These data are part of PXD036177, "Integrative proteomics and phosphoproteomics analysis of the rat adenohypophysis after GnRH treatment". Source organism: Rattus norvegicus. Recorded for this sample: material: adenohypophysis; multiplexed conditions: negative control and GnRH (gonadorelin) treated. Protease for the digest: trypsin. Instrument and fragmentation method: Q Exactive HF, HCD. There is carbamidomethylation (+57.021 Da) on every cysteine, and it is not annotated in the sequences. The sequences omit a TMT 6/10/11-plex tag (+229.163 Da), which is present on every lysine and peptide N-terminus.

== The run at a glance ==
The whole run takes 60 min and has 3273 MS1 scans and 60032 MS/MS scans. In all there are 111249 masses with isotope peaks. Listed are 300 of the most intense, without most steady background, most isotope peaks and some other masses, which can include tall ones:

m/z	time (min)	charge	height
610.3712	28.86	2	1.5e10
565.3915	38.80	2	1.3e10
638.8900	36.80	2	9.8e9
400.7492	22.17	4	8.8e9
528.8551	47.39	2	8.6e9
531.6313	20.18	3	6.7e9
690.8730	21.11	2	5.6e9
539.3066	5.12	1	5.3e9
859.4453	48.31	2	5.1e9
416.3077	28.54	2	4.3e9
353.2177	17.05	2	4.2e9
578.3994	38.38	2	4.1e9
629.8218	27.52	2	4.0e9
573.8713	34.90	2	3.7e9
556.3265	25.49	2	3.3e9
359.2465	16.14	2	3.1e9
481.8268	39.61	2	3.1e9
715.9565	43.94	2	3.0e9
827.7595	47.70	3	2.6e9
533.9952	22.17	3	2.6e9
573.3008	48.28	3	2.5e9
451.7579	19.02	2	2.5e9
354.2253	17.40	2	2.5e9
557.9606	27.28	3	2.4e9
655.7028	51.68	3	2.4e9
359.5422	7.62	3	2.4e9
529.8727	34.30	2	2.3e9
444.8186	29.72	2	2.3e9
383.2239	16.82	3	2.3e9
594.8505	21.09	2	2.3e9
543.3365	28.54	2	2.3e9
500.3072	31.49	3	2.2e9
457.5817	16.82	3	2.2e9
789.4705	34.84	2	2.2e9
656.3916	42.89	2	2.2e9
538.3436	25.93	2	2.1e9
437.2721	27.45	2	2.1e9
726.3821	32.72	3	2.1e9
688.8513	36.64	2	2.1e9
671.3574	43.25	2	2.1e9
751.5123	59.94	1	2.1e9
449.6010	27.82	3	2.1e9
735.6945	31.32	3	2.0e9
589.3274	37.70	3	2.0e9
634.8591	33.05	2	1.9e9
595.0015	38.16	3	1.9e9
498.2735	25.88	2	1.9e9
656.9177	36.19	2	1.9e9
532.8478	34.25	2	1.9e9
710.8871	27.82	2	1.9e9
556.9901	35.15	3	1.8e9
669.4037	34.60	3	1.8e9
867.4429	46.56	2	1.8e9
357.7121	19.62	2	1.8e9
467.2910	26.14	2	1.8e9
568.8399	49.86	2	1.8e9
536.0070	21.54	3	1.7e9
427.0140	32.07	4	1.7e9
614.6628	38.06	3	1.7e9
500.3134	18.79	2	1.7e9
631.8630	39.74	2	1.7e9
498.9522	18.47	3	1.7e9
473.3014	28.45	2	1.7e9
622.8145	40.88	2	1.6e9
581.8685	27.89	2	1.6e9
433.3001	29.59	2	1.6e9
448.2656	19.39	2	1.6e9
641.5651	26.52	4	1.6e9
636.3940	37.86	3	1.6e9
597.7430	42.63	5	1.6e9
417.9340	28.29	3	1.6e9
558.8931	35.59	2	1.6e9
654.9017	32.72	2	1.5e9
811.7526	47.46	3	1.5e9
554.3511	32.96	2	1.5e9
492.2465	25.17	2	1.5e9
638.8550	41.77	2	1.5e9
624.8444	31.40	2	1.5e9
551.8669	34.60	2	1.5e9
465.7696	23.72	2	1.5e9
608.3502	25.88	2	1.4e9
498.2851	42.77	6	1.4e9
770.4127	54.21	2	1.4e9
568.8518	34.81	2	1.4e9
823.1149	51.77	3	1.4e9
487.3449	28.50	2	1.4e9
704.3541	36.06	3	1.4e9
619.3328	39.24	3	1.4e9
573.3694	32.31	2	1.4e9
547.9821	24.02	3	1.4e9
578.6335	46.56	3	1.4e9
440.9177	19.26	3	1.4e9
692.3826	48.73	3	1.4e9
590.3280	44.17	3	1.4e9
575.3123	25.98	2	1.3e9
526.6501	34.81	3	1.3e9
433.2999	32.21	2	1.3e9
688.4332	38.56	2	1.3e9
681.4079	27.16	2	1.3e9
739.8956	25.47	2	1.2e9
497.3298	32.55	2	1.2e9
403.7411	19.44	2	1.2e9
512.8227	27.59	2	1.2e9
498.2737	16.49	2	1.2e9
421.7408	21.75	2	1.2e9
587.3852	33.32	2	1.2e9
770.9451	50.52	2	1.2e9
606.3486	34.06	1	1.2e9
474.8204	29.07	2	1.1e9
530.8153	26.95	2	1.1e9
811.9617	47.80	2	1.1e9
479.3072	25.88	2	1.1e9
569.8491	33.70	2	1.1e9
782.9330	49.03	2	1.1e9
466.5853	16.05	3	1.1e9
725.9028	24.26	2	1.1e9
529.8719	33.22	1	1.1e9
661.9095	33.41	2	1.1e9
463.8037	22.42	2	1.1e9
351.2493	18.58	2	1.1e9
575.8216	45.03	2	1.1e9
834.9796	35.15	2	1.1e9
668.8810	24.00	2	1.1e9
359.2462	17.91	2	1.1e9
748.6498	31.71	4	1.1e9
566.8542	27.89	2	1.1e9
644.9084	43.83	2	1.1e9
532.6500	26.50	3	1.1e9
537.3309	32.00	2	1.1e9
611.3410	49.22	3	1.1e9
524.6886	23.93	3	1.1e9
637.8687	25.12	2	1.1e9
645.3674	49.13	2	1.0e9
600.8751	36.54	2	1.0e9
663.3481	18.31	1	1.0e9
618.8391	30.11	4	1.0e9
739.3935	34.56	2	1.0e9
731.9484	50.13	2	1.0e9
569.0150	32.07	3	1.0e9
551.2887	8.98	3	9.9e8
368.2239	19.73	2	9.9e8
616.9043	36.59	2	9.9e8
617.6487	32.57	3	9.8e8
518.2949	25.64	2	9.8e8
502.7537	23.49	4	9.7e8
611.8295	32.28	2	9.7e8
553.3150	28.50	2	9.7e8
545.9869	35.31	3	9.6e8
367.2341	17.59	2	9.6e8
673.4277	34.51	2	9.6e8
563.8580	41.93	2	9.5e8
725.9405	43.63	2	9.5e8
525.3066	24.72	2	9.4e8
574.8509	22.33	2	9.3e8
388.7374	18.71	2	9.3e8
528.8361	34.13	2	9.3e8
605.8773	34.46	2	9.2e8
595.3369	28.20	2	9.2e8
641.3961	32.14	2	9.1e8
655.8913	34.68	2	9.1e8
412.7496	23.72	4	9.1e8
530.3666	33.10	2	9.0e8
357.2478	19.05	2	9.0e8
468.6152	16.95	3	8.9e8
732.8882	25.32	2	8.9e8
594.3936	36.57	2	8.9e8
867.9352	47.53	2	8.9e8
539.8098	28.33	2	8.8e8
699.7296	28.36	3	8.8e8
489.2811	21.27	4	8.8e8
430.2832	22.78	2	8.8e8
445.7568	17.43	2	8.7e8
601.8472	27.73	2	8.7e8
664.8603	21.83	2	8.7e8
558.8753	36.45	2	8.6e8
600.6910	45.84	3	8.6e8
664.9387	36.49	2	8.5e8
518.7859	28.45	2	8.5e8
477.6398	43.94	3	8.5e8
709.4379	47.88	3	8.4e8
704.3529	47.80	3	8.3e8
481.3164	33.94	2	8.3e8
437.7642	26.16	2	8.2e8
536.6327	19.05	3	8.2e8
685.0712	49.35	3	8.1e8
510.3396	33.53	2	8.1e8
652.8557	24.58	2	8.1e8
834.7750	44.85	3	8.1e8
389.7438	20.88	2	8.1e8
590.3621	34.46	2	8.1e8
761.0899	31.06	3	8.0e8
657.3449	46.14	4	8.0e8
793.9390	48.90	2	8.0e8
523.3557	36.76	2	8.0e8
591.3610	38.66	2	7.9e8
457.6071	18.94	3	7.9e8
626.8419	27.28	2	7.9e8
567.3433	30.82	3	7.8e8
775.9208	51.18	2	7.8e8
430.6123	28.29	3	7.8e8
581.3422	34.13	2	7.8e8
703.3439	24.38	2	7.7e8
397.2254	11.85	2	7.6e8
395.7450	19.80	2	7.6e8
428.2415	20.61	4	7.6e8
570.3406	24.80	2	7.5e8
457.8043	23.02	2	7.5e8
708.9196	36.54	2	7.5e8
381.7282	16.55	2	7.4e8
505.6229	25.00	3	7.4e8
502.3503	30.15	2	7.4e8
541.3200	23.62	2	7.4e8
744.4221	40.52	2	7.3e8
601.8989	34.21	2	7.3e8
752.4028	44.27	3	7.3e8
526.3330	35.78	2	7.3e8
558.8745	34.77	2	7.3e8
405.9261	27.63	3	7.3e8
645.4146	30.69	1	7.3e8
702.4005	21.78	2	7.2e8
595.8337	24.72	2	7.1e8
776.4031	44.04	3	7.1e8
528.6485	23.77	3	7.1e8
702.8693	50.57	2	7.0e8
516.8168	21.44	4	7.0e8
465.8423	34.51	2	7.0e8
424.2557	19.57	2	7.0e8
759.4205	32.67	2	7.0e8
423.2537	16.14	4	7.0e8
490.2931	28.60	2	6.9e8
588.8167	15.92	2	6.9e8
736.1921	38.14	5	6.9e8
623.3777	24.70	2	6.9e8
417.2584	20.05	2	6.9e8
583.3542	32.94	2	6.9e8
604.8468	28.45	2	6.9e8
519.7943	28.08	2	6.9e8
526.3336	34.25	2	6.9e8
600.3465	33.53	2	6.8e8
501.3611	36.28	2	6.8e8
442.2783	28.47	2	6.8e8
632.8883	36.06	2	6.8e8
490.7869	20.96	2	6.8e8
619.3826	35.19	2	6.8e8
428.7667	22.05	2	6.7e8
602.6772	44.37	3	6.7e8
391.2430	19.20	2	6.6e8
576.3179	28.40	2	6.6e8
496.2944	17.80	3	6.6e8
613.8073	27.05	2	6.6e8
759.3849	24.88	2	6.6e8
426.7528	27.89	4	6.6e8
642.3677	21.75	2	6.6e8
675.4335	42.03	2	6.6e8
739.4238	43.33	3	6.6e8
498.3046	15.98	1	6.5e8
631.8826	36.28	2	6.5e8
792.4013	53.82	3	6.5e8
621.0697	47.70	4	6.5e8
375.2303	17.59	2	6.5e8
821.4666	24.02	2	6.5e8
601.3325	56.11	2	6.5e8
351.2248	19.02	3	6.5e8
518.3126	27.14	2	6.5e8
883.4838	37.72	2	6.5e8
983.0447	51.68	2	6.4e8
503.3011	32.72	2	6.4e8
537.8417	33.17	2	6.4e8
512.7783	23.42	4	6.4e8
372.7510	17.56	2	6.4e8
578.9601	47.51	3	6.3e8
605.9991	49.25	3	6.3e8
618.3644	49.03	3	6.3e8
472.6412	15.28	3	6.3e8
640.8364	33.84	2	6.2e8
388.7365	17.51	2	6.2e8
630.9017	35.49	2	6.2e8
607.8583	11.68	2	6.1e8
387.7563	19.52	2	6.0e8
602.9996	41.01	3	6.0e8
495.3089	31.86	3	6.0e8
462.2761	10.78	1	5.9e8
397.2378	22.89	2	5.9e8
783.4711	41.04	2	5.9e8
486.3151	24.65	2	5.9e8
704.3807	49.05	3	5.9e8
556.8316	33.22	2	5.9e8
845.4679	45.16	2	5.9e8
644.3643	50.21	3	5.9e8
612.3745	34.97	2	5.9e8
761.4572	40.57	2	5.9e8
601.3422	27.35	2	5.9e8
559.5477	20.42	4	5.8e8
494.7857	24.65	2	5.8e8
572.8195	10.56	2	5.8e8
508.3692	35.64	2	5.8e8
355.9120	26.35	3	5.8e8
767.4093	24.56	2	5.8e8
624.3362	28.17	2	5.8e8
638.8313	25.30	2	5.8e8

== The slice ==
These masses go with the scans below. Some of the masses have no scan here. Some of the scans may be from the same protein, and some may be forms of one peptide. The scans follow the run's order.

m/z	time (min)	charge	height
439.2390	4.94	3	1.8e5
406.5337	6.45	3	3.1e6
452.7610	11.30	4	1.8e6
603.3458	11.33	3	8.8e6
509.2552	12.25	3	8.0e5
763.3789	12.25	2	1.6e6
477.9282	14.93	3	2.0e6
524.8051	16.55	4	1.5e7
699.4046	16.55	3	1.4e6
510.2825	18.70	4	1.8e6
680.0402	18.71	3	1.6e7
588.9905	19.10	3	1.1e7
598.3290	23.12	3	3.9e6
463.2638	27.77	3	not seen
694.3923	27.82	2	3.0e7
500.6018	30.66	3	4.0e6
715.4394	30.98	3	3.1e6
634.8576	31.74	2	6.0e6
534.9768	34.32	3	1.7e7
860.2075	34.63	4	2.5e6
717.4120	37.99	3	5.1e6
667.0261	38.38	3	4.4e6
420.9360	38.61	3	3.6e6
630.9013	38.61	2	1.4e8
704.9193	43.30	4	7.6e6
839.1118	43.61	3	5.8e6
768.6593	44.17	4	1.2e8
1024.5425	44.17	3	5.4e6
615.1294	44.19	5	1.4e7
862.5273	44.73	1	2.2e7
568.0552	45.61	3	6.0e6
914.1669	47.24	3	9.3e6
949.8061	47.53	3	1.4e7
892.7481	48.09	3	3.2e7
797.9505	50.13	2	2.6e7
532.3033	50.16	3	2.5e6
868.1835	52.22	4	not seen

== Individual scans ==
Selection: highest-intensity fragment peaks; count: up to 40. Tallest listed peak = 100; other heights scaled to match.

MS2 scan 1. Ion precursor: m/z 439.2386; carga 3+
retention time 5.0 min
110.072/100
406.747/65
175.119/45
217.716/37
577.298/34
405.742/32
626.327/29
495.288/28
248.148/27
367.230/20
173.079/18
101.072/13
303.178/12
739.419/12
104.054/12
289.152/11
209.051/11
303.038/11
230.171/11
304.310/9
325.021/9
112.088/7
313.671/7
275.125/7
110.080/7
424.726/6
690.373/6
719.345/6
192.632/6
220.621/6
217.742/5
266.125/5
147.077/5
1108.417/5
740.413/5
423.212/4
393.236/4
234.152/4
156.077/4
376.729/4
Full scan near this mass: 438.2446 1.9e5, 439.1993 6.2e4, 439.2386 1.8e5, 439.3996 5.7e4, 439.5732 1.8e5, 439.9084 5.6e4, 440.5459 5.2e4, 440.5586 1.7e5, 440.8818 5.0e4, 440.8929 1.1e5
Matched peaks:
- 175.119: y1 +R
- 303.178: y2 +Q
- 220.621: y3++ +H
- 577.298: y4 +H
- 289.152: y4++
- 690.373: y5 +I
- 367.230: b1 +H
- 495.288: b2 +Q
- 248.148: b2++
- 626.327: b3 +M
- 313.671: b3++
- 739.419: b4 +I
- 423.212: y3-NH3
- 266.125: int. HQ
- 275.125: int. HH
- 101.072: imm. Q
- 104.054: imm. M
- 110.072: imm. H
- 112.088: imm. R-NH3
- 230.171: whole tag
Candidates:
1. HQMIHHQR: 99%
From: YLP motif-containing protein 1 (Ylpm1, A0A0G2JYQ3)

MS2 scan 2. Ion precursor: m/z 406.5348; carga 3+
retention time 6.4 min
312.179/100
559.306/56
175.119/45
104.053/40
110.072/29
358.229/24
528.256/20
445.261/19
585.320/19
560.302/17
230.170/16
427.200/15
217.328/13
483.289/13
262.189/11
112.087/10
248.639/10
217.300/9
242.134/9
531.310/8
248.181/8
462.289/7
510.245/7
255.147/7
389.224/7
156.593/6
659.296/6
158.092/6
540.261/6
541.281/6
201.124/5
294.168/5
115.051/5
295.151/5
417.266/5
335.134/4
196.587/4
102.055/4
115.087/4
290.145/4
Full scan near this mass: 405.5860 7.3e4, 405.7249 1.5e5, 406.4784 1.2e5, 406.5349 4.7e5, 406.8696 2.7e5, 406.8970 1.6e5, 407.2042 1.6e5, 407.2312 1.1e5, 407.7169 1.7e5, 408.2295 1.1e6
Matched peaks:
- 175.119: y1 +R
- 312.179: y2 +H
- 156.593: y2++
- 427.200: y3 +D
- 528.256: y4 +T
- 659.296: y5 +M
- 358.229: b1 +Q
- 445.261: b2 +S
- 559.306: b3 +N
- 158.092: y1-NH3
- 294.168: y2-H2O
- 295.151: y2-NH3
- 510.245: y4-H2O
- 417.266: a2
- 531.310: a3
- 104.053: imm. M
- 110.072: imm. H
- 112.087: imm. R-NH3
- 230.170: whole tag
Candidates:
1. QSNMTDHR: 99%
From: YLP motif-containing protein 1 (Ylpm1, A0A0G2JYQ3)

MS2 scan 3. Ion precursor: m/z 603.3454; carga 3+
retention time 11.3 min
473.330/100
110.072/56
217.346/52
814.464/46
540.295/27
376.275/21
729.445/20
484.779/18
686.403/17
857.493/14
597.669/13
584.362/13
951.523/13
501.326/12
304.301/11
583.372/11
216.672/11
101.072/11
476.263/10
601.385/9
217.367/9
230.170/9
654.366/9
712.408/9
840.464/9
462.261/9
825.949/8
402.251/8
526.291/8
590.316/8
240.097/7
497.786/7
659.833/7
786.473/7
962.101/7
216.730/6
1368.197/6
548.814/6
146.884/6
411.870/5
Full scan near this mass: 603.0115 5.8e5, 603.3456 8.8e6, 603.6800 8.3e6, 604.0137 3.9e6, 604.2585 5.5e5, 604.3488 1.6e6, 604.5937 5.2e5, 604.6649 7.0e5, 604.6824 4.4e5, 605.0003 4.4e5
Matched peaks:
- 376.275: y1 +K
- 473.330: y2 +P
- 601.385: y3 +Q
- 729.445: y4 +Q
- 857.493: y5 +Q
- 497.786: y6++ +H
- 654.366: y9++ +GQQ
- 402.251: b2 +AT
- 501.326: b3 +V
- 686.403: b5 +GQ
- 814.464: b6 +Q
- 951.523: b7 +H
- 476.263: b7++
- 540.295: b8++ +Q
- 584.362: y3-NH3
- 712.408: y4-NH3
- 840.464: y5-NH3
- 659.833: b10-NH3++
- 786.473: a6
- 597.669: prec-NH3+++
- 101.072: imm. Q
- 110.072: imm. H
- 230.170: whole tag
Candidates:
1. ATVGQQHQQQPK: 99%
From: YLP motif-containing protein 1 (Ylpm1, A0A0G2JYQ3)

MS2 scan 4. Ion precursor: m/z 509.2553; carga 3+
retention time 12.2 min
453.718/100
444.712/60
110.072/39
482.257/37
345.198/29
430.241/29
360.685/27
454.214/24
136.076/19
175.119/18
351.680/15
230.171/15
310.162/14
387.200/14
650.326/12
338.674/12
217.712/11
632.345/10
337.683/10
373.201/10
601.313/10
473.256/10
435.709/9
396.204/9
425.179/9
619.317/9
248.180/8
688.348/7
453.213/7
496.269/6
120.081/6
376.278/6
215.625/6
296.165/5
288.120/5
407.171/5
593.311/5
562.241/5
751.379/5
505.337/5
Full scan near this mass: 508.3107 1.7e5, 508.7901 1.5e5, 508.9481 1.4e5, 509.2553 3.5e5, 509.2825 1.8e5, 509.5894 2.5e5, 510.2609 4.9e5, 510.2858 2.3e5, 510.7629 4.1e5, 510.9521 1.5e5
Matched peaks:
- 175.119: y1 +R
- 430.241: y4 +PAS
- 215.625: y4++
- 593.311: y5 +Y
- 650.326: y6 +G
- 751.379: y7 +T
- 345.198: b1 +D
- 473.256: b2 +Q
- 601.313: b4 +AG
- 688.348: b5 +S
- 454.214: y9-H2O++
- 136.076: imm. Y
- 230.171: whole tag
Candidates:
1. DQAGSSTGYPASR: 99%
From: RCR-type E3 ubiquitin transferase (Mycbp2, A0A8I6A2N3)

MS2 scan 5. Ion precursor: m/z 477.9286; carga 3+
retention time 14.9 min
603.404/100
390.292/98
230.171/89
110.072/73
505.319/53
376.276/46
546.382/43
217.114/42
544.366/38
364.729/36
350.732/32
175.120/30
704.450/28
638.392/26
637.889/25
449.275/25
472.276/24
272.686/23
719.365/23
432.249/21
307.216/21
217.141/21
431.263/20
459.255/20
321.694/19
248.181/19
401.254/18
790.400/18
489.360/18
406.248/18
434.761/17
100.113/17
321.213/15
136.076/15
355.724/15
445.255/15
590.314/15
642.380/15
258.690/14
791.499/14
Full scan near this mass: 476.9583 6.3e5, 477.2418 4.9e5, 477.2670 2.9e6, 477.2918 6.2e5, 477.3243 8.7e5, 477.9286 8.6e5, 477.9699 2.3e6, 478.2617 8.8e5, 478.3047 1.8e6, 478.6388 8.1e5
Matched peaks:
- 376.276: y1 +K
- 505.319: y2 +E
- 642.380: y3 +H
- 321.694: y3++
- 590.314: b3 +SCI
- 719.365: b4 +E
- 790.400: b5 +A
- 110.072: imm. H
- 230.171: whole tag
Candidates:
1. SCIEAHEK: 98%
From: RING-type E3 ubiquitin transferase (Mkrn1, A0A0G2QC40)

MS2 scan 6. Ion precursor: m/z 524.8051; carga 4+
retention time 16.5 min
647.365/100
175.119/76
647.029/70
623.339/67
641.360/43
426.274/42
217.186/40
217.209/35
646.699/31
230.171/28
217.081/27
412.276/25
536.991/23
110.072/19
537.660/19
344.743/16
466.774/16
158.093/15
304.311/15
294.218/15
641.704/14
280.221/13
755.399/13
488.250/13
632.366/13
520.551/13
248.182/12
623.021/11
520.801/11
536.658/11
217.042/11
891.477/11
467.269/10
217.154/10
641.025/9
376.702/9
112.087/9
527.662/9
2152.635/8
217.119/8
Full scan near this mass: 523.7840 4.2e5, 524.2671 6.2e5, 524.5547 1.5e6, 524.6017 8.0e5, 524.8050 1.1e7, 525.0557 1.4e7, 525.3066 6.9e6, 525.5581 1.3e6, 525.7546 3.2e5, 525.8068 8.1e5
Matched peaks:
- 175.119: y1 +R
- 488.250: y4 +PSE
- 466.774: y6++ +SK
- 623.339: y9++ +PSE
- 755.399: y11++ +TY
- 294.218: b1++ +K
- 344.743: b2++ +T
- 426.274: b3++ +Y
- 536.991: b8+++
- 641.360: b11+++ +PSE
- 158.093: y1-NH3
- 520.551: prec-NH3++++
- 112.087: imm. R-NH3
- 230.171: whole tag
- 520.801: prec-NH3++++ iso1
Candidates:
1. KTYPSESKPSER: 99%
From: a variant or close relative of Secretogranin-3 (Scg3, P47868)

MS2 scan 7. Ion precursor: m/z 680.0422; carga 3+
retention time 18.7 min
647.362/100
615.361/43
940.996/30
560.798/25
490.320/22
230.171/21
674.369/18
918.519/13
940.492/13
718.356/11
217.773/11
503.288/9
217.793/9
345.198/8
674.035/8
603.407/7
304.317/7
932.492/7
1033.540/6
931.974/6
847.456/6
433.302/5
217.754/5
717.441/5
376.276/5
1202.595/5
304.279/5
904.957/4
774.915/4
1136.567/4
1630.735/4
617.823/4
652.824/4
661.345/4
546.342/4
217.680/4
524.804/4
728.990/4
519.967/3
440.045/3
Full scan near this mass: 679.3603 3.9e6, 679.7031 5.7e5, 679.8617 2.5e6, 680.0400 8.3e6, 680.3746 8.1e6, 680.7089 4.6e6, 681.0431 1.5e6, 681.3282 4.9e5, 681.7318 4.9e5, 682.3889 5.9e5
Matched peaks:
- 376.276: y1 +K
- 433.302: y2 +G
- 490.320: y3 +G
- 603.407: y4 +L
- 717.441: y5 +N
- 918.519: y7 +NS
- 1033.540: y8 +D
- 847.456: y12++
- 345.198: b1 +D
- 503.288: b5++
- 560.798: b6++ +D
- 617.823: b7++ +N
- 661.345: b8++ +S
- 718.356: b9++ +N
- 652.824: b8-NH3++
- 674.035: prec-H2O+++
- 674.369: prec-NH3+++
- 546.342: int. STK
- 230.171: whole tag
Candidates:
1. DSTKDDNSNLGGK: 99%
From: Secretogranin-3 (Scg3, P47868)

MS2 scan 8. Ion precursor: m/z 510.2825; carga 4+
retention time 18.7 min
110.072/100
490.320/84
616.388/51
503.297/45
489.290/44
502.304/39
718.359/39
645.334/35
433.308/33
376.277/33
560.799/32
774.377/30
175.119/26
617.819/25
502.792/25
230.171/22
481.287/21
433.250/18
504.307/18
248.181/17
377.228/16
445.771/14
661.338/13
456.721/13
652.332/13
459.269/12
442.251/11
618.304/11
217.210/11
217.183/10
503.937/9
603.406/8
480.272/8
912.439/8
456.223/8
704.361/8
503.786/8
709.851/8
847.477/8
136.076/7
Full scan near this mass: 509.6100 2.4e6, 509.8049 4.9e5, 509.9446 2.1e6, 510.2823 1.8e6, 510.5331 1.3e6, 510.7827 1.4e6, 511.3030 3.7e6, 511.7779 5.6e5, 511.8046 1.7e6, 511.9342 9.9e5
The same neutral mass as scan 7, at another charge and at about the same time. The peaks in common include scan 7's b6++, b7++, b8++, b9++, y1, y3 and y4.
Matched peaks:
- 376.277: y1 +K
- 490.320: y3 +GG
- 603.406: y4 +L
- 445.771: b4++
- 560.799: b6++ +DD
- 617.819: b7++ +N
- 661.338: b8++ +S
- 718.359: b9++ +N
- 652.332: b8-H2O++
- 709.851: b9-NH3++
- 230.171: whole tag
Candidates:
1. DSTKDDNSNLGGK: 99%
From: Secretogranin-3 (Scg3, P47868)
Probable co-eluting peptide: SSVLHEGEGNIR (3+, m/z 509.61): y1 175.119, y4 459.269, b4 616.388, y6 645.334, y7 774.377

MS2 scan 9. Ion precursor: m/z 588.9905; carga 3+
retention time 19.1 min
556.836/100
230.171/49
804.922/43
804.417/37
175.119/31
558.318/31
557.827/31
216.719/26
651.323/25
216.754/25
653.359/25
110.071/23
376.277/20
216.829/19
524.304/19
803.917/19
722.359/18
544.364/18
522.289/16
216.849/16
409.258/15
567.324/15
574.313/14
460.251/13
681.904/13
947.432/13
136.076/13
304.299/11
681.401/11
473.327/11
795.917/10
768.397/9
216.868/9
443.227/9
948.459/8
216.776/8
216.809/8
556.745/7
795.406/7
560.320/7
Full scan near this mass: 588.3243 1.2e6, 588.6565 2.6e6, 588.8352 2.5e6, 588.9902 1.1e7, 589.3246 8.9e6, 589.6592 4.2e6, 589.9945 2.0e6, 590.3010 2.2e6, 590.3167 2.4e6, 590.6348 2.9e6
Matched peaks:
- 175.119: y1 +R
- 460.251: y4 +PTS
- 409.258: y5++ +K
- 557.827: y8++ +APE
- 651.323: b3 +YEE
- 722.359: b4 +A
- 948.459: b6 +PE
- 653.359: b7++ +K
- 795.917: b10++ +PTS
- 443.227: y4-NH3
- 136.076: imm. Y
- 230.171: whole tag
Candidates:
1. YEEAPEKPTSR: 98%
From: Secretogranin-3 (Scg3, P47868)

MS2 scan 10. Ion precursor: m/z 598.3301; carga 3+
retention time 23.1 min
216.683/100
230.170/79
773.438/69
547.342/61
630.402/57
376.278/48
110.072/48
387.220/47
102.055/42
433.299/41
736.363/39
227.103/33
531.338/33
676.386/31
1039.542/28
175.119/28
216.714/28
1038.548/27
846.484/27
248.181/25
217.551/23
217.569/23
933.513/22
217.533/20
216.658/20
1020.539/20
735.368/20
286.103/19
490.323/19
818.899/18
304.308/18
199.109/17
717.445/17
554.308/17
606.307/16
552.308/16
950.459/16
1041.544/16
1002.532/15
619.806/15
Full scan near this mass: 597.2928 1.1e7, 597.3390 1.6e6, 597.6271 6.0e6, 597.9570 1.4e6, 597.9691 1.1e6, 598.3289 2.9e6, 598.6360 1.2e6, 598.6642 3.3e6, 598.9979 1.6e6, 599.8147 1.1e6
Matched peaks:
- 376.278: y1 +K
- 433.299: y2 +G
- 547.342: y3 +N
- 676.386: y4 +E
- 773.438: y5 +P
- 387.220: y5++
- 531.338: b3 +TVT
- 630.402: b4 +V
- 717.445: b5 +S
- 846.484: b6 +E
- 933.513: b7 +S
- 1020.539: b8 +S
- 1002.532: b8-H2O
- 102.055: imm. E
- 230.170: whole tag
Candidates:
1. TVTVSESSPENGK: 99%
From: G-protein coupled receptor-associated sorting protein 1 (Gprasp1, Q920R4)

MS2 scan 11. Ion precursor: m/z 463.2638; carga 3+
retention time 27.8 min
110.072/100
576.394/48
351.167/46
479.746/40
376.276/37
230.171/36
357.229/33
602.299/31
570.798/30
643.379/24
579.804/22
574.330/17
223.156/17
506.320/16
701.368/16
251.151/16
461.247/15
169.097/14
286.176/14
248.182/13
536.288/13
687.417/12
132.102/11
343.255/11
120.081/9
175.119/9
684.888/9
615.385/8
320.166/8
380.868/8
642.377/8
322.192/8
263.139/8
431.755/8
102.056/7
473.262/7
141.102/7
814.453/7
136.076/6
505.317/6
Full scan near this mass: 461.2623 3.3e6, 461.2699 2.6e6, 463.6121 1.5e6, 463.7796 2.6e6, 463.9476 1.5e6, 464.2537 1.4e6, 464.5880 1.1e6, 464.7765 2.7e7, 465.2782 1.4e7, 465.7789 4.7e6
Matched peaks:
- 175.119: y1 +R
- 461.247: y4 +QTG
- 574.330: y5 +L
- 687.417: y6 +L
- 602.299: b3 +DQE
- 701.368: b4 +V
- 814.453: b5 +L
- 102.056: imm. E
- 230.171: whole tag
Candidates:
1. DQEVLLQTGR: 99%
From: Rap1 GTPase-GDP dissociation stimulator 1 (Rap1gds1, A0A0G2K1D2)

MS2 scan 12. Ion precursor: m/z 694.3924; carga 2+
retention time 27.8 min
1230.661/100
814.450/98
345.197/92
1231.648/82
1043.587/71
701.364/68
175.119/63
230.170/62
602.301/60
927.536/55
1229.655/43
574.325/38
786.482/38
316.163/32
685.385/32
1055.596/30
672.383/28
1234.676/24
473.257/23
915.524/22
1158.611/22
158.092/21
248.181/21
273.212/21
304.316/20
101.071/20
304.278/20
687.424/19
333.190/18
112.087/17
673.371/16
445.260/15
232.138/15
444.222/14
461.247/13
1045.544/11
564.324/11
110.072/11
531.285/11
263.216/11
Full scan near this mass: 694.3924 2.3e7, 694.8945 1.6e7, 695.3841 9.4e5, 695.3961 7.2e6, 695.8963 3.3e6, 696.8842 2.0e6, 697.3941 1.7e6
Same neutral mass as scan 11, at another charge and at about the same time. Shared peaks include scan 11's b3, b4, b5, y1, y4, y5 and y6.
Matched peaks:
- 175.119: y1 +R
- 232.138: y2 +G
- 333.190: y3 +T
- 461.247: y4 +Q
- 574.325: y5 +L
- 687.424: y6 +L
- 786.482: y7 +V
- 915.524: y8 +E
- 1043.587: y9 +Q
- 345.197: b1 +D
- 473.257: b2 +Q
- 602.301: b3 +E
- 701.364: b4 +V
- 814.450: b5 +L
- 927.536: b6 +L
- 1055.596: b7 +Q
- 158.092: y1-NH3
- 316.163: y3-NH3
- 444.222: y4-NH3
- 445.260: a2
- 673.371: a4
- 685.385: prec-H2O++
- 101.071: imm. Q
- 112.087: imm. R-NH3
- 230.170: whole tag
Candidates:
1. DQEVLLQTGR: 99%
From: Rap1 GTPase-GDP dissociation stimulator 1 (Rap1gds1, A0A0G2K1D2)

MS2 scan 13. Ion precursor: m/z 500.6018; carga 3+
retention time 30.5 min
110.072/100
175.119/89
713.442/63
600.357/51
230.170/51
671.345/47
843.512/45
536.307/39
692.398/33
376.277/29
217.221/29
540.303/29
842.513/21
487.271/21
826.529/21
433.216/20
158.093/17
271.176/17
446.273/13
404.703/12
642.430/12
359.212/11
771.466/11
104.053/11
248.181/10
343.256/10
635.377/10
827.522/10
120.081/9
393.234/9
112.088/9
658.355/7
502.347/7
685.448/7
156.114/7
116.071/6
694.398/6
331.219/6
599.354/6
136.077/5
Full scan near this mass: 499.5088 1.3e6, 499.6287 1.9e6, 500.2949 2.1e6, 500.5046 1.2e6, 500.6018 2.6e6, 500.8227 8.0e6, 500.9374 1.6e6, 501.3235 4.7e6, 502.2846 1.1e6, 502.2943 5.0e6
Matched peaks:
- 376.277: y1 +K
- 536.307: y2 +C
- 635.377: y3 +V
- 692.398: y4 +G
- 393.234: b1 +Y
- 540.303: b2 +F
- 671.345: b3 +M
- 404.703: b4++ +H
- 433.216: b5++ +G
- 104.053: imm. M
- 110.072: imm. H
- 120.081: imm. F
- 136.077: imm. Y
- 230.170: whole tag
Candidates:
1. YFMHGVCK: 99%
From: RING-type E3 ubiquitin transferase (Mkrn1, A0A0G2QC40)

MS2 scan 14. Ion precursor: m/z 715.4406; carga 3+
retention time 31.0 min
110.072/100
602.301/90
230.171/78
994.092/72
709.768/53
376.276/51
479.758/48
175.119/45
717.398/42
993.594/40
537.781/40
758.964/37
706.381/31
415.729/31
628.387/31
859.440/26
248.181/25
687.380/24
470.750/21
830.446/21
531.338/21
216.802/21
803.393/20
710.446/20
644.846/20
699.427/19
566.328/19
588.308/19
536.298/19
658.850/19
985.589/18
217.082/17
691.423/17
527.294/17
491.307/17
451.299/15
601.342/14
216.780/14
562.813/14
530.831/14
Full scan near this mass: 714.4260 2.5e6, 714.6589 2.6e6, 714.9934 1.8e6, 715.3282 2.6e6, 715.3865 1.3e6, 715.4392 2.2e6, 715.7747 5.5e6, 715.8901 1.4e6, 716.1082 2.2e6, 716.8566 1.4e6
Matched peaks:
- 175.119: y1 +R
- 451.299: y6++
- 758.964: y9++ +KEE
- 628.387: b4
- 985.589: b12++
- 709.768: prec-NH3+++
- 230.171: whole tag
Candidates:
1. GILDKEEANAIKR: 90%
From: Secretogranin-3 (Scg3, P47868)

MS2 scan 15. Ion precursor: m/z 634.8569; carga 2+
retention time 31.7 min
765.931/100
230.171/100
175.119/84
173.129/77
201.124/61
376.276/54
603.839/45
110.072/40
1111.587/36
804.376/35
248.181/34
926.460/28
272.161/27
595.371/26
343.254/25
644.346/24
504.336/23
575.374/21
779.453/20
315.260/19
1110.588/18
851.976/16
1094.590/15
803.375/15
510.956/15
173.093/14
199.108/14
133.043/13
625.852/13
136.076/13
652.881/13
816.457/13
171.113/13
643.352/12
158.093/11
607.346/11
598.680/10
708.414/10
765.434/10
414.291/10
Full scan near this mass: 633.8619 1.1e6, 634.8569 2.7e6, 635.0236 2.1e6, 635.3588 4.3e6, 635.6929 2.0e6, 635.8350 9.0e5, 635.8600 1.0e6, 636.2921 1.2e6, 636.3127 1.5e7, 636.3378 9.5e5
Matched peaks:
- 175.119: y1 +R
- 926.460: y8
- 343.254: b1 +I
- 708.414: b4 +YTT
- 779.453: b5 +A
- 1094.590: b8 +LSD
- 158.093: y1-NH3
- 315.260: a1
- 625.852: prec-H2O++
- 272.161: int. ALS
- 136.076: imm. Y
- 230.171: whole tag
Candidates:
1. IYTTALSDR: 98%
From: RCR-type E3 ubiquitin transferase (Mycbp2, A0A8I6A2N3)

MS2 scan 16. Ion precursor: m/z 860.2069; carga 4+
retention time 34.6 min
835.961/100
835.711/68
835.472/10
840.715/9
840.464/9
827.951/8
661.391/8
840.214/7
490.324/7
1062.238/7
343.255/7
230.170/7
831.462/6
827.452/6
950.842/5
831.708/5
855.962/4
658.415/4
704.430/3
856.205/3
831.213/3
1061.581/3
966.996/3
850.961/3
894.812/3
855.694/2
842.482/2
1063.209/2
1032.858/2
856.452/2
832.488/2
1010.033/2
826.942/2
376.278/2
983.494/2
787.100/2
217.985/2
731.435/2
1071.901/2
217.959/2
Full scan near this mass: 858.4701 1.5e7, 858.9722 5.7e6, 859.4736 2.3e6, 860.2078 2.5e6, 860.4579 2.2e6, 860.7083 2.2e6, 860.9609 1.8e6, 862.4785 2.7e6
Matched peaks:
- 376.278: y1 +K
- 661.391: y8++
- 966.996: y13++
- 983.494: y20+++
- 343.255: b1 +L
- 490.324: b2 +F
- 658.415: b4 +PA
- 704.430: b9-H3PO4++
- 1010.033: b14-H3PO4++
- 835.711: prec-H3PO4++++
- 855.694: prec-H2O++++
- 855.962: prec-NH3++++
- 230.170: whole tag
- 835.961: prec-H3PO4++++ iso1
Candidates:
1. LFPAPPEKS(ph)HEETDSTKEEAAK: 65%
From: Secretogranin-3 (Scg3, P47868), if the peptide is right

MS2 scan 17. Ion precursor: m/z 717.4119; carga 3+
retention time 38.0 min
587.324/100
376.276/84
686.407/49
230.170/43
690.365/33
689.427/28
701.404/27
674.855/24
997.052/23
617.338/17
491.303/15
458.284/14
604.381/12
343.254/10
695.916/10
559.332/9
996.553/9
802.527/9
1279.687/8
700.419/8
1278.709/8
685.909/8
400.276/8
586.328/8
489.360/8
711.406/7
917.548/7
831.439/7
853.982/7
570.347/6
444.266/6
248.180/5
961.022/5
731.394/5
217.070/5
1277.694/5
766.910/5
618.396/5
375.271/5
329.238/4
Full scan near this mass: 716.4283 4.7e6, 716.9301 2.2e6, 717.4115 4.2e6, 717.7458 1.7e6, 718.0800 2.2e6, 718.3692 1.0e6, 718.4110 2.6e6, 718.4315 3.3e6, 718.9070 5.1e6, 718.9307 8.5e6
Matched peaks:
- 376.276: y1 +K
- 489.360: y2 +L
- 618.396: y3 +E
- 802.527: y5 +LA
- 917.548: y6 +D
- 853.982: y11++
- 329.238: b1 +V
- 444.266: b2 +D
- 617.338: b7++
- 674.855: b8++ +D
- 731.394: b9++ +L
- 766.910: b10++ +A
- 831.439: b11++ +E
- 711.406: prec-H2O+++
- 230.170: whole tag
Candidates:
1. VDSTKEDDLAELK: 99%
From: Rap1 GTPase-GDP dissociation stimulator 1 (Rap1gds1, A0A0G2K1D2)

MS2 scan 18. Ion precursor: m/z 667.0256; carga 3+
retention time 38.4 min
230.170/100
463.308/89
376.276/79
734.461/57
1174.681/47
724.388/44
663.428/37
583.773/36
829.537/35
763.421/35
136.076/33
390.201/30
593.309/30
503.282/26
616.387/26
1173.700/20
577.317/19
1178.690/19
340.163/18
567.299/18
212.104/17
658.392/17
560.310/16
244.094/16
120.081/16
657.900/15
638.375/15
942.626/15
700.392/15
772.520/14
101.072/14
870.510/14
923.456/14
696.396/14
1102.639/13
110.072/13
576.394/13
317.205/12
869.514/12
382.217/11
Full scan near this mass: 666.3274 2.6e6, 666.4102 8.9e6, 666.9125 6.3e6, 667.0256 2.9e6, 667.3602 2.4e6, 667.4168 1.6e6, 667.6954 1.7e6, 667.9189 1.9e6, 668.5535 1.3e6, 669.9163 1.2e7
Matched peaks:
- 376.276: y1 +K
- 463.308: y2 +S
- 576.394: y3 +L
- 663.428: y4 +S
- 734.461: y5 +A
- 616.387: b4
- 763.421: b5 +M(ox)
- 923.456: b6 +C
- 230.170: whole tag
Candidates:
1. LTTAM(ox)CNEVASLSK: 99%
From: Family with sequence similarity 114, member A1 (Fam114a1, A0A8I5ZXD6)
Probable co-eluting peptide: CLGPLVSK (2+, m/z 666.41): b2 503.282, b3 560.310, y6 829.537, b6 869.514, y7 942.626

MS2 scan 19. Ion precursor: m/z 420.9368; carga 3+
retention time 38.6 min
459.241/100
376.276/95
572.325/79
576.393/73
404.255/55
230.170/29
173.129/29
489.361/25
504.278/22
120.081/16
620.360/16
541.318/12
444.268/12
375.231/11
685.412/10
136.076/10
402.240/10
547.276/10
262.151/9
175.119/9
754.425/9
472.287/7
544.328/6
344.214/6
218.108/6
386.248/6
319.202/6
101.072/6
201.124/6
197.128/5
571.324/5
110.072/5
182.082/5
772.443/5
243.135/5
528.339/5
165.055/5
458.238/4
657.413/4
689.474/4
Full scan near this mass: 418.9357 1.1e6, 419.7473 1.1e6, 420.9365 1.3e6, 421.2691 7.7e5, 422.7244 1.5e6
Matched peaks:
- 376.276: y1 +K
- 489.361: y2 +I
- 576.393: y3 +S
- 689.474: y4 +I
- 344.214: b1 +N
- 459.241: b2 +D
- 572.325: b3 +L
- 685.412: b4 +I
- 772.443: b5 +S
- 754.425: b5-H2O
- 544.328: a3
- 657.413: a4
- 173.129: int. IS-CO
- 201.124: int. IS
- 230.170: whole tag
Candidates:
1. NDLISIK: 99%
From: Family with sequence similarity 114, member A1 (Fam114a1, A0A8I5ZXD6)

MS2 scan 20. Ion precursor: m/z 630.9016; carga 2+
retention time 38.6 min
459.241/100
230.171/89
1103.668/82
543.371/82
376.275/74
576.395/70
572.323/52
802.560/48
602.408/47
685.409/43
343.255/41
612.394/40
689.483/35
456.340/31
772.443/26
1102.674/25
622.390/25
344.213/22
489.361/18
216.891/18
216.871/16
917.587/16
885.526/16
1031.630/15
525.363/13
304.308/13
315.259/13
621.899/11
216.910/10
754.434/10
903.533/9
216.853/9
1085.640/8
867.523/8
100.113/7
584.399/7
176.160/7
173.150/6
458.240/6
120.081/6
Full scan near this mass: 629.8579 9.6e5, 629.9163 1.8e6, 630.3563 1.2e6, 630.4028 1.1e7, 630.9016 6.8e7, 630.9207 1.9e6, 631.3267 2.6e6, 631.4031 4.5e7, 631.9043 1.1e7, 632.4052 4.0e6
The same neutral mass as scan 19, in a different charge state and at about the same time. Shared peaks include scan 19's b2, b3, b4, b5, y1, y2, y3 and y4.
Matched peaks:
- 376.275: y1 +K
- 489.361: y2 +I
- 576.395: y3 +S
- 689.483: y4 +I
- 802.560: y5 +L
- 917.587: y6 +D
- 344.213: b1 +N
- 459.241: b2 +D
- 572.323: b3 +L
- 685.409: b4 +I
- 772.443: b5 +S
- 885.526: b6 +I
- 754.434: b5-H2O
- 867.523: b6-H2O
- 621.899: prec-H2O++
- 622.390: prec-NH3++
- 230.171: whole tag
Candidates:
1. NDLISIK: 99%
From: Family with sequence similarity 114, member A1 (Fam114a1, A0A8I5ZXD6)

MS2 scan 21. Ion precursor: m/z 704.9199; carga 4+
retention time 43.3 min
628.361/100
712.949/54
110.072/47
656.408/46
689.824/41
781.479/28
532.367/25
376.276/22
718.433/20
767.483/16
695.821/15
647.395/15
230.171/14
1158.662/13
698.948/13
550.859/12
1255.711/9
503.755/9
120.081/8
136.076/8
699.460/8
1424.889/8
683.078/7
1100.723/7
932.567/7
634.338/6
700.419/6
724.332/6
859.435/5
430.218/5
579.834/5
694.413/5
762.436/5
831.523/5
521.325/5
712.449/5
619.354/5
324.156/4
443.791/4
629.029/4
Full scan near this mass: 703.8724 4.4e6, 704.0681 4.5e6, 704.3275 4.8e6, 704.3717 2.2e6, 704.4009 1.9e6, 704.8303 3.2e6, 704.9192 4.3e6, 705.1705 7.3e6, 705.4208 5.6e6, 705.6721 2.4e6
Matched peaks:
- 376.276: y1 +K
- 532.367: y3 +GV
- 647.395: y4 +D
- 718.433: y5 +A
- 831.523: y6 +I
- 932.567: y7 +T
- 1158.662: y9 +PE
- 579.834: y9++
- 1255.711: y10 +P
- 628.361: y10++
- 443.791: b4++
- 1100.723: b6 +LT
- 550.859: b6++
- 656.408: b8++ +PN
- 1424.889: b9 +L
- 712.949: b9++
- 781.479: b10++ +H
- 521.325: b10+++
- 700.419: b15+++
- 762.436: b17+++ +AD
- 619.354: y10-H2O++
- 324.156: int. PPE
- 110.072: imm. H
- 230.171: whole tag
Candidates:
1. LKGELTPNLHPPETIADGVK: 99%
From: Serine racemase (Srr, Q76EQ0)

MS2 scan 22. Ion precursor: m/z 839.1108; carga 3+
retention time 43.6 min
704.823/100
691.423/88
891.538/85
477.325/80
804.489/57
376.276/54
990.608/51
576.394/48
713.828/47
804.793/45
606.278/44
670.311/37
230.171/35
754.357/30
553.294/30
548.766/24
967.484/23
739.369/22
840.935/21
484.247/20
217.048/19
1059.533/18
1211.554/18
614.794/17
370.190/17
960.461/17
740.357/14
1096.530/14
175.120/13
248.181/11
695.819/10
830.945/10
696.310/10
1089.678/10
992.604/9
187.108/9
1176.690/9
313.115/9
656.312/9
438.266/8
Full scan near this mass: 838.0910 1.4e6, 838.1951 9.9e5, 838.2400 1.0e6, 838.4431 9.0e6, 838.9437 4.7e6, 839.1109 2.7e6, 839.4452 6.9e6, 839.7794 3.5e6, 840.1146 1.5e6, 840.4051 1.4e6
Matched peaks:
- 376.276: y1 +K
- 477.325: y2 +T
- 576.394: y3 +V
- 691.423: y4 +D
- 891.538: y6 +SI
- 990.608: y7 +V
- 1089.678: y8 +V
- 438.266: b2 +AH
- 553.294: b3 +D
- 739.369: b4 +W
- 370.190: b4++
- 967.484: b6 +VE
- 484.247: b6++
- 1096.530: b7 +E
- 548.766: b7++
- 1211.554: b8 +D
- 606.278: b8++
- 670.311: b9++ +Q
- 713.828: b10++ +S
- 704.823: b10-H2O++
- 754.357: b11-H2O++
- 187.108: int. SV
- 230.171: whole tag
Candidates:
1. AHDWVEEDQSVVSIDVTK: 99%
From: Family with sequence similarity 114, member A1 (Fam114a1, A0A8I5ZXD6)

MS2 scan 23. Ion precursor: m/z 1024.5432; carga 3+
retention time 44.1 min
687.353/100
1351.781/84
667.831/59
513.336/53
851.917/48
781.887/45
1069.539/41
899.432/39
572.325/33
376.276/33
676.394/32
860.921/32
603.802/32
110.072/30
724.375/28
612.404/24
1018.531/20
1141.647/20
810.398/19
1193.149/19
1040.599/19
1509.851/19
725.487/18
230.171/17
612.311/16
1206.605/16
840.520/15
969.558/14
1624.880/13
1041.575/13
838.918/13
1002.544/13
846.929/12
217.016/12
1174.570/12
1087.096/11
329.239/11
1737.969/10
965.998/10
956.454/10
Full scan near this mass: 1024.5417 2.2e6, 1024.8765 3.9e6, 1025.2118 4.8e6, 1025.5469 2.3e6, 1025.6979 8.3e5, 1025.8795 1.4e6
Matched peaks:
- 376.276: y1 +K
- 513.336: y2 +H
- 612.404: y3 +V
- 725.487: y4 +I
- 840.520: y5 +D
- 969.558: y6 +E
- 1040.599: y7 +A
- 1141.647: y8 +T
- 1351.781: y10 +PL
- 676.394: y10++
- 1509.851: y12 +GT
- 1624.880: y13 +D
- 1737.969: y14 +L
- 1087.096: y18++
- 329.239: b1 +V
- 572.325: b3 +QD
- 687.353: b4 +D
- 899.432: b6 +PD
- 956.454: b7 +G
- 1069.539: b8 +L
- 1206.605: b9 +H
- 603.802: b9++
- 667.831: b10++ +Q
- 724.375: b11++ +L
- 781.887: b12++ +D
- 810.398: b13++ +G
- 860.921: b14++ +T
- 965.998: b16++ +PL
- 851.917: b14-H2O++
- 1018.531: prec-H2O+++
- 110.072: imm. H
- 230.171: whole tag
Candidates:
1. VQDDPDGLHQLDGTPLTAEDIVHK: 99%
From: Secretogranin-3 (Scg3, P47868)

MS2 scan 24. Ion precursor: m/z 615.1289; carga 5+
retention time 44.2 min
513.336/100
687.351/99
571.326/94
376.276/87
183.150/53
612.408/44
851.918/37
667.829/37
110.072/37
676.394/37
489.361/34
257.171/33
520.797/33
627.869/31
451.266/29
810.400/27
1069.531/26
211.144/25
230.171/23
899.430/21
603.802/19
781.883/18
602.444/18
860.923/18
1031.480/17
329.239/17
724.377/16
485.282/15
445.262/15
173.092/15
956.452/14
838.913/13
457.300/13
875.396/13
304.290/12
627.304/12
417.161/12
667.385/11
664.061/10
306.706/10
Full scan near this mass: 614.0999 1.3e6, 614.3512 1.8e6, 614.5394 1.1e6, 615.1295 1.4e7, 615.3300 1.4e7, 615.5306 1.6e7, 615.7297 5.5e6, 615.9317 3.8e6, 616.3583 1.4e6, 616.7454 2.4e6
The same neutral mass as scan 23, in a different charge state and at about the same time. Recurring here: scan 23's b11++, b12++, b13++, b14++, y1, y2, y3 and y10++.
Matched peaks:
- 376.276: y1 +K
- 513.336: y2 +H
- 257.171: y2++
- 612.408: y3 +V
- 306.706: y3++
- 485.282: y6++ +EDI
- 520.797: y7++ +A
- 571.326: y8++ +T
- 627.869: y9++ +L
- 676.394: y10++ +P
- 451.266: y10+++
- 329.239: b1 +V
- 457.300: b2 +Q
- 687.351: b4 +DD
- 899.430: b6 +PD
- 956.452: b7 +G
- 1069.531: b8 +L
- 603.802: b9++ +H
- 667.829: b10++ +Q
- 724.377: b11++ +L
- 781.883: b12++ +D
- 810.400: b13++ +G
- 860.923: b14++ +T
- 667.385: y10-H2O++
- 851.918: b14-H2O++
- 173.092: int. TA
- 183.150: int. PL-CO
- 211.144: int. PL
- 417.161: int. TAED
- 627.304: int. PLTAED
- 110.072: imm. H
- 230.171: whole tag
Candidates:
1. VQDDPDGLHQLDGTPLTAEDIVHK: 99%
From: Secretogranin-3 (Scg3, P47868)

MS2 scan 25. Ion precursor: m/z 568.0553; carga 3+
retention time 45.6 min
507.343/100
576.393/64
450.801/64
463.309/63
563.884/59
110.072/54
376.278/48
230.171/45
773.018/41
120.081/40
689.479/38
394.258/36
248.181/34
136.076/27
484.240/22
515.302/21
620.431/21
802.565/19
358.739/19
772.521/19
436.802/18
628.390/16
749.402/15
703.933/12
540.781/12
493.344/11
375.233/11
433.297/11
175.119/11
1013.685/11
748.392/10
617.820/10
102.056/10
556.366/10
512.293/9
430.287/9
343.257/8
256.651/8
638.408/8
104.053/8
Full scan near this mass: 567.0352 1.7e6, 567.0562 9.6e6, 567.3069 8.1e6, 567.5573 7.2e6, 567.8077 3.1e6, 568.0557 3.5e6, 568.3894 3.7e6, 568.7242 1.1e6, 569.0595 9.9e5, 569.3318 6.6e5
Matched peaks:
- 376.278: y1 +K
- 463.309: y2 +S
- 576.393: y3 +L
- 689.479: y4 +I
- 802.565: y5 +L
- 358.739: b2++ +KE
- 394.258: b3++ +A
- 450.801: b4++ +L
- 1013.685: b5 +L
- 507.343: b5++
- 563.884: b6++ +I
- 620.431: b7++ +L
- 102.056: imm. E
- 230.171: whole tag
Candidates:
1. KEALLILSK: 99%
From: Coiled-coil domain containing 149 (Ccdc149, A0A8I6ARX4)

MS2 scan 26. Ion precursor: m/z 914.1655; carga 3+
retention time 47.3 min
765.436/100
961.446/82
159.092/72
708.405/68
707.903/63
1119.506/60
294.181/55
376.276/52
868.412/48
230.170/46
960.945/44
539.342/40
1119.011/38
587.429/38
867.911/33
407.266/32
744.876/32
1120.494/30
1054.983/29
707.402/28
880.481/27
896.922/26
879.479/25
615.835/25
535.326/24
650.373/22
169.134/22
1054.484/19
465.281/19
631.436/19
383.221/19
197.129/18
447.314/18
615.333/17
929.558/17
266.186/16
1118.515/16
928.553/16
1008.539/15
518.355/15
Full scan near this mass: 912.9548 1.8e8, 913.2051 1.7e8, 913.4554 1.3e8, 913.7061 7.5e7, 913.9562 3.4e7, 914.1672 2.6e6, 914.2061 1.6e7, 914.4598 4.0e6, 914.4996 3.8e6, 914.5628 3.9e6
Matched peaks:
- 376.276: y1 +K
- 447.314: y2 +A
- 518.355: y3 +A
- 631.436: y4 +I
- 650.373: b4
- 880.481: y16-NH3++
- 230.170: whole tag
Candidates:
1. VFSSEQGLGESSSALSQSVIAAK: 60%
From: YLP motif-containing protein 1 (Ylpm1, A0A0G2JYQ3), if the peptide is right

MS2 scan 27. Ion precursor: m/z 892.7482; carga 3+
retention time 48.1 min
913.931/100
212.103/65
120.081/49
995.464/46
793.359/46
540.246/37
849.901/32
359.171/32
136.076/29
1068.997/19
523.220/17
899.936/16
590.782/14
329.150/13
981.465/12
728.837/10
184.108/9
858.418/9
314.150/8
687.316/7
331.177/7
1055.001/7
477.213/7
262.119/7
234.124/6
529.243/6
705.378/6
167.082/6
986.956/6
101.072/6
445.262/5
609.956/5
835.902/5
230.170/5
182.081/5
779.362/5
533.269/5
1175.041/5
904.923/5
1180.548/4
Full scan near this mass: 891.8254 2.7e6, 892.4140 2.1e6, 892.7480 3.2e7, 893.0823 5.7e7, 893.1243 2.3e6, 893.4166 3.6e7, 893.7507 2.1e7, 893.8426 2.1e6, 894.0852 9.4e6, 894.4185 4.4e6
Matched peaks:
- 182.081: y1 +Y
- 329.150: y2 +F
- 540.246: y4 +PN
- 687.316: y5 +F
- 445.262: b2 +TN
- 533.269: b7++
- 1180.548: b8 +D
- 590.782: b8++
- 728.837: b10++ +FE
- 793.359: b11++ +E
- 849.901: b12++ +L
- 913.931: b13++ +Q
- 995.464: b14++ +Y
- 1068.997: b15++ +F
- 523.220: y4-NH3
- 904.923: b13-H2O++
- 986.956: b14-NH3++
- 184.108: int. NP-CO
- 212.103: int. NP
- 234.124: int. NF-CO
- 262.119: int. NF
- 359.171: int. FPN
- 101.072: imm. Q
- 120.081: imm. F
- 136.076: imm. Y
- 230.170: whole tag
Candidates:
1. TNPHRDDDFEELQYFPNFY: 99%
From: Secretogranin-3 (Scg3, P47868)

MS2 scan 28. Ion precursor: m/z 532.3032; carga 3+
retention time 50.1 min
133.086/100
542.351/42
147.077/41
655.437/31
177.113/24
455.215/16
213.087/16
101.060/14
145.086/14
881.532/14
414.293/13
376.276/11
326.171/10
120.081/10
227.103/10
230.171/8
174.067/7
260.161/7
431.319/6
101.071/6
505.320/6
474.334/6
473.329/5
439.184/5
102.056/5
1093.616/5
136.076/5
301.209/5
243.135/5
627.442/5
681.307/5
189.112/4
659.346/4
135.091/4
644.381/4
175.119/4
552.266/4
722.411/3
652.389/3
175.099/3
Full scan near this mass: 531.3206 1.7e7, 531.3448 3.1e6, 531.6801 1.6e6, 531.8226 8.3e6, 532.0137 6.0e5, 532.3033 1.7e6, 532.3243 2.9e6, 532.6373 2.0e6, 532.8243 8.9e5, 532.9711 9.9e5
Matched peaks:
- 147.077: y1 +Q
- 260.161: y2 +I
- 301.209: b1 +A
- 414.293: b2 +L
- 542.351: b3 +Q
- 655.437: b4 +L
- 881.532: b6 +PE
- 1093.616: b8 +PD
- 243.135: y2-NH3
- 627.442: a4
- 326.171: int. PDL
- 439.184: int. PEPD
- 455.215: int. EPDL
- 552.266: int. PEPDL
- 681.307: int. PEPDLE
- 101.071: imm. Q
- 102.056: imm. E
- 230.171: whole tag
Candidates:
1. ALQLPEPDLEIQ: 99%
From: Transmembrane protein 126A (Tmem126a, Q5HZA9)

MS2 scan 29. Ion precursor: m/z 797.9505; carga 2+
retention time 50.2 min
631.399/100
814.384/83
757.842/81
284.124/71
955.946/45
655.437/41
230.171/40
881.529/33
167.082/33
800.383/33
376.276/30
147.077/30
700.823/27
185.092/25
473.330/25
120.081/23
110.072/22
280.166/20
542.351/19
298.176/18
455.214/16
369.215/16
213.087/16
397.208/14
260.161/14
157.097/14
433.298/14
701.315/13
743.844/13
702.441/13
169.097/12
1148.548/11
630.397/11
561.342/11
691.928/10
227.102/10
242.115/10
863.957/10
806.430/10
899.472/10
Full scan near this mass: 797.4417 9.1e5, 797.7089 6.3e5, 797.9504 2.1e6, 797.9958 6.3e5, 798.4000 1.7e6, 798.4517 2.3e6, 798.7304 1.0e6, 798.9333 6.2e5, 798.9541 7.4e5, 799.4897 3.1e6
The same neutral mass as scan 28, at another charge and at about the same time. Recurring here: scan 28's b3, b4, b6, y1 and y2.
Matched peaks:
- 147.077: y1 +Q
- 260.161: y2 +I
- 542.351: b3 +ALQ
- 655.437: b4 +L
- 881.529: b6 +PE
- 230.171: whole tag
Candidates:
1. ALQLPEPDLEIQ: 90%
From: Transmembrane protein 126A (Tmem126a, Q5HZA9)

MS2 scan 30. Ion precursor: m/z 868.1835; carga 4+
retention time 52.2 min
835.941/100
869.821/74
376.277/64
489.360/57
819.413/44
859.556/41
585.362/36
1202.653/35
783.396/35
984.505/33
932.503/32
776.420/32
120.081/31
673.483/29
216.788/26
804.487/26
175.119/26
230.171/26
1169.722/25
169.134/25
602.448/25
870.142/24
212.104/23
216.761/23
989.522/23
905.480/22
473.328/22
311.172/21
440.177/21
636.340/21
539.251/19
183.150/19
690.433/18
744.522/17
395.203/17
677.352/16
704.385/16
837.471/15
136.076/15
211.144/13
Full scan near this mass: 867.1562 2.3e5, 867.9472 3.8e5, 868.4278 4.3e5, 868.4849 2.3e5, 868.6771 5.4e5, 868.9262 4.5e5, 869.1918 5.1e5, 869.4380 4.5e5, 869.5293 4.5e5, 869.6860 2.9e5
Matched peaks: none
Candidates: no confident match
A peptide near this m/z would explain some peaks: TMLEDLGM(ox)DDEGDDDPVPLPNVNAAILK (4+, m/z 868.69): y1 376.277, y2 489.360, y3 602.448, y4 673.483, b4 704.385, y5 744.522, b5 819.413, b7 989.522

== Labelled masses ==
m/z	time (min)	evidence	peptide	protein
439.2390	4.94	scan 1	HQMIHHQR	Ylpm1
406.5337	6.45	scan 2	QSNMTDHR	Ylpm1
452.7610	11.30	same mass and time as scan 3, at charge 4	ATVGQQHQQQPK	Ylpm1
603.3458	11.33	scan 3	ATVGQQHQQQPK	Ylpm1
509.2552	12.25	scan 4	DQAGSSTGYPASR	Mycbp2
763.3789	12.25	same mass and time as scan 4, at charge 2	DQAGSSTGYPASR	Mycbp2
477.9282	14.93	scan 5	SCIEAHEK	Mkrn1
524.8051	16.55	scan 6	KTYPSESKPSER	a variant or close relative of Scg3
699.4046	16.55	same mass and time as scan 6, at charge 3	KTYPSESKPSER	a variant or close relative of Scg3
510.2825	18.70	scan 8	DSTKDDNSNLGGK	Scg3
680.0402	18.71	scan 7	DSTKDDNSNLGGK	Scg3
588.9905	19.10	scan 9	YEEAPEKPTSR	Scg3
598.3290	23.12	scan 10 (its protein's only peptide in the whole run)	TVTVSESSPENGK	Gprasp1 (rests on one peptide)
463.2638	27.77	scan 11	DQEVLLQTGR	Rap1gds1
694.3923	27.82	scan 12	DQEVLLQTGR	Rap1gds1
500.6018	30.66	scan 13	YFMHGVCK	Mkrn1
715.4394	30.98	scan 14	GILDKEEANAIKR	Scg3
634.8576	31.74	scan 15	IYTTALSDR	Mycbp2
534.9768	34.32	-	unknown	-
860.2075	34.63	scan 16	LFPAPPEKS(ph)HEETDSTKEEAAK (uncertain)	Scg3, if the peptide is right
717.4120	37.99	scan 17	VDSTKEDDLAELK	Rap1gds1
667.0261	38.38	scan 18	LTTAM(ox)CNEVASLSK	Fam114a1
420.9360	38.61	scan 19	NDLISIK	Fam114a1
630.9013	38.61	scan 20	NDLISIK	Fam114a1
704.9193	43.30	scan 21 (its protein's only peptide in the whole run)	LKGELTPNLHPPETIADGVK	Srr (rests on one peptide)
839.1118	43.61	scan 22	AHDWVEEDQSVVSIDVTK	Fam114a1
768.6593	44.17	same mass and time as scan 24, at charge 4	VQDDPDGLHQLDGTPLTAEDIVHK	Scg3
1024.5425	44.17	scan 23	VQDDPDGLHQLDGTPLTAEDIVHK	Scg3
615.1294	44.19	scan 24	VQDDPDGLHQLDGTPLTAEDIVHK	Scg3
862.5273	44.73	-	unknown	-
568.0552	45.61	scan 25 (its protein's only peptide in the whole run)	KEALLILSK	Ccdc149 (rests on one peptide)
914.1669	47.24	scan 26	VFSSEQGLGESSSALSQSVIAAK (uncertain)	Ylpm1, if the peptide is right
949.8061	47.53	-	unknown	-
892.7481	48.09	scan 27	TNPHRDDDFEELQYFPNFY	Scg3
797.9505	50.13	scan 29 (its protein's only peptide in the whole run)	ALQLPEPDLEIQ	Tmem126a (rests on one peptide)
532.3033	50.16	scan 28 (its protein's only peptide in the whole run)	ALQLPEPDLEIQ	Tmem126a (rests on one peptide)
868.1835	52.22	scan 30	unknown	-

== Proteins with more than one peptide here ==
- Scans 1, 2 and 3: 3 peptides of YLP motif-containing protein 1 (Ylpm1, A0A0G2JYQ3). These scans cover residues 126-133, 823-834 and 1688-1695 of its 2131 residues. Scan 26 may belong here too.
- Scans 4 and 15: 2 peptides of RCR-type E3 ubiquitin transferase (Mycbp2, A0A8I6A2N3). These scans cover residues 196-217 of its 4865 residues.
- Scans 5 and 13: 2 peptides of RING-type E3 ubiquitin transferase (Mkrn1, A0A0G2QC40). These scans cover residues 63-70 and 258-265 of its 481 residues.
- Scans 6, 7, 8, 9, 14, 23, 24 and 27: 6 peptides of Secretogranin-3 (Scg3, P47868) or of its close relatives. Scan 16 may belong here too.
- Scans 11, 12 and 17: 2 peptides of Rap1 GTPase-GDP dissociation stimulator 1 (Rap1gds1, A0A0G2K1D2). These scans cover residues 102-111 and 278-290 of its 607 residues.
- Scans 18, 19, 20 and 22: 3 peptides of Family with sequence similarity 114, member A1 (Fam114a1, A0A8I5ZXD6). These scans cover residues 351-357, 410-427 and 507-520 of its 586 residues.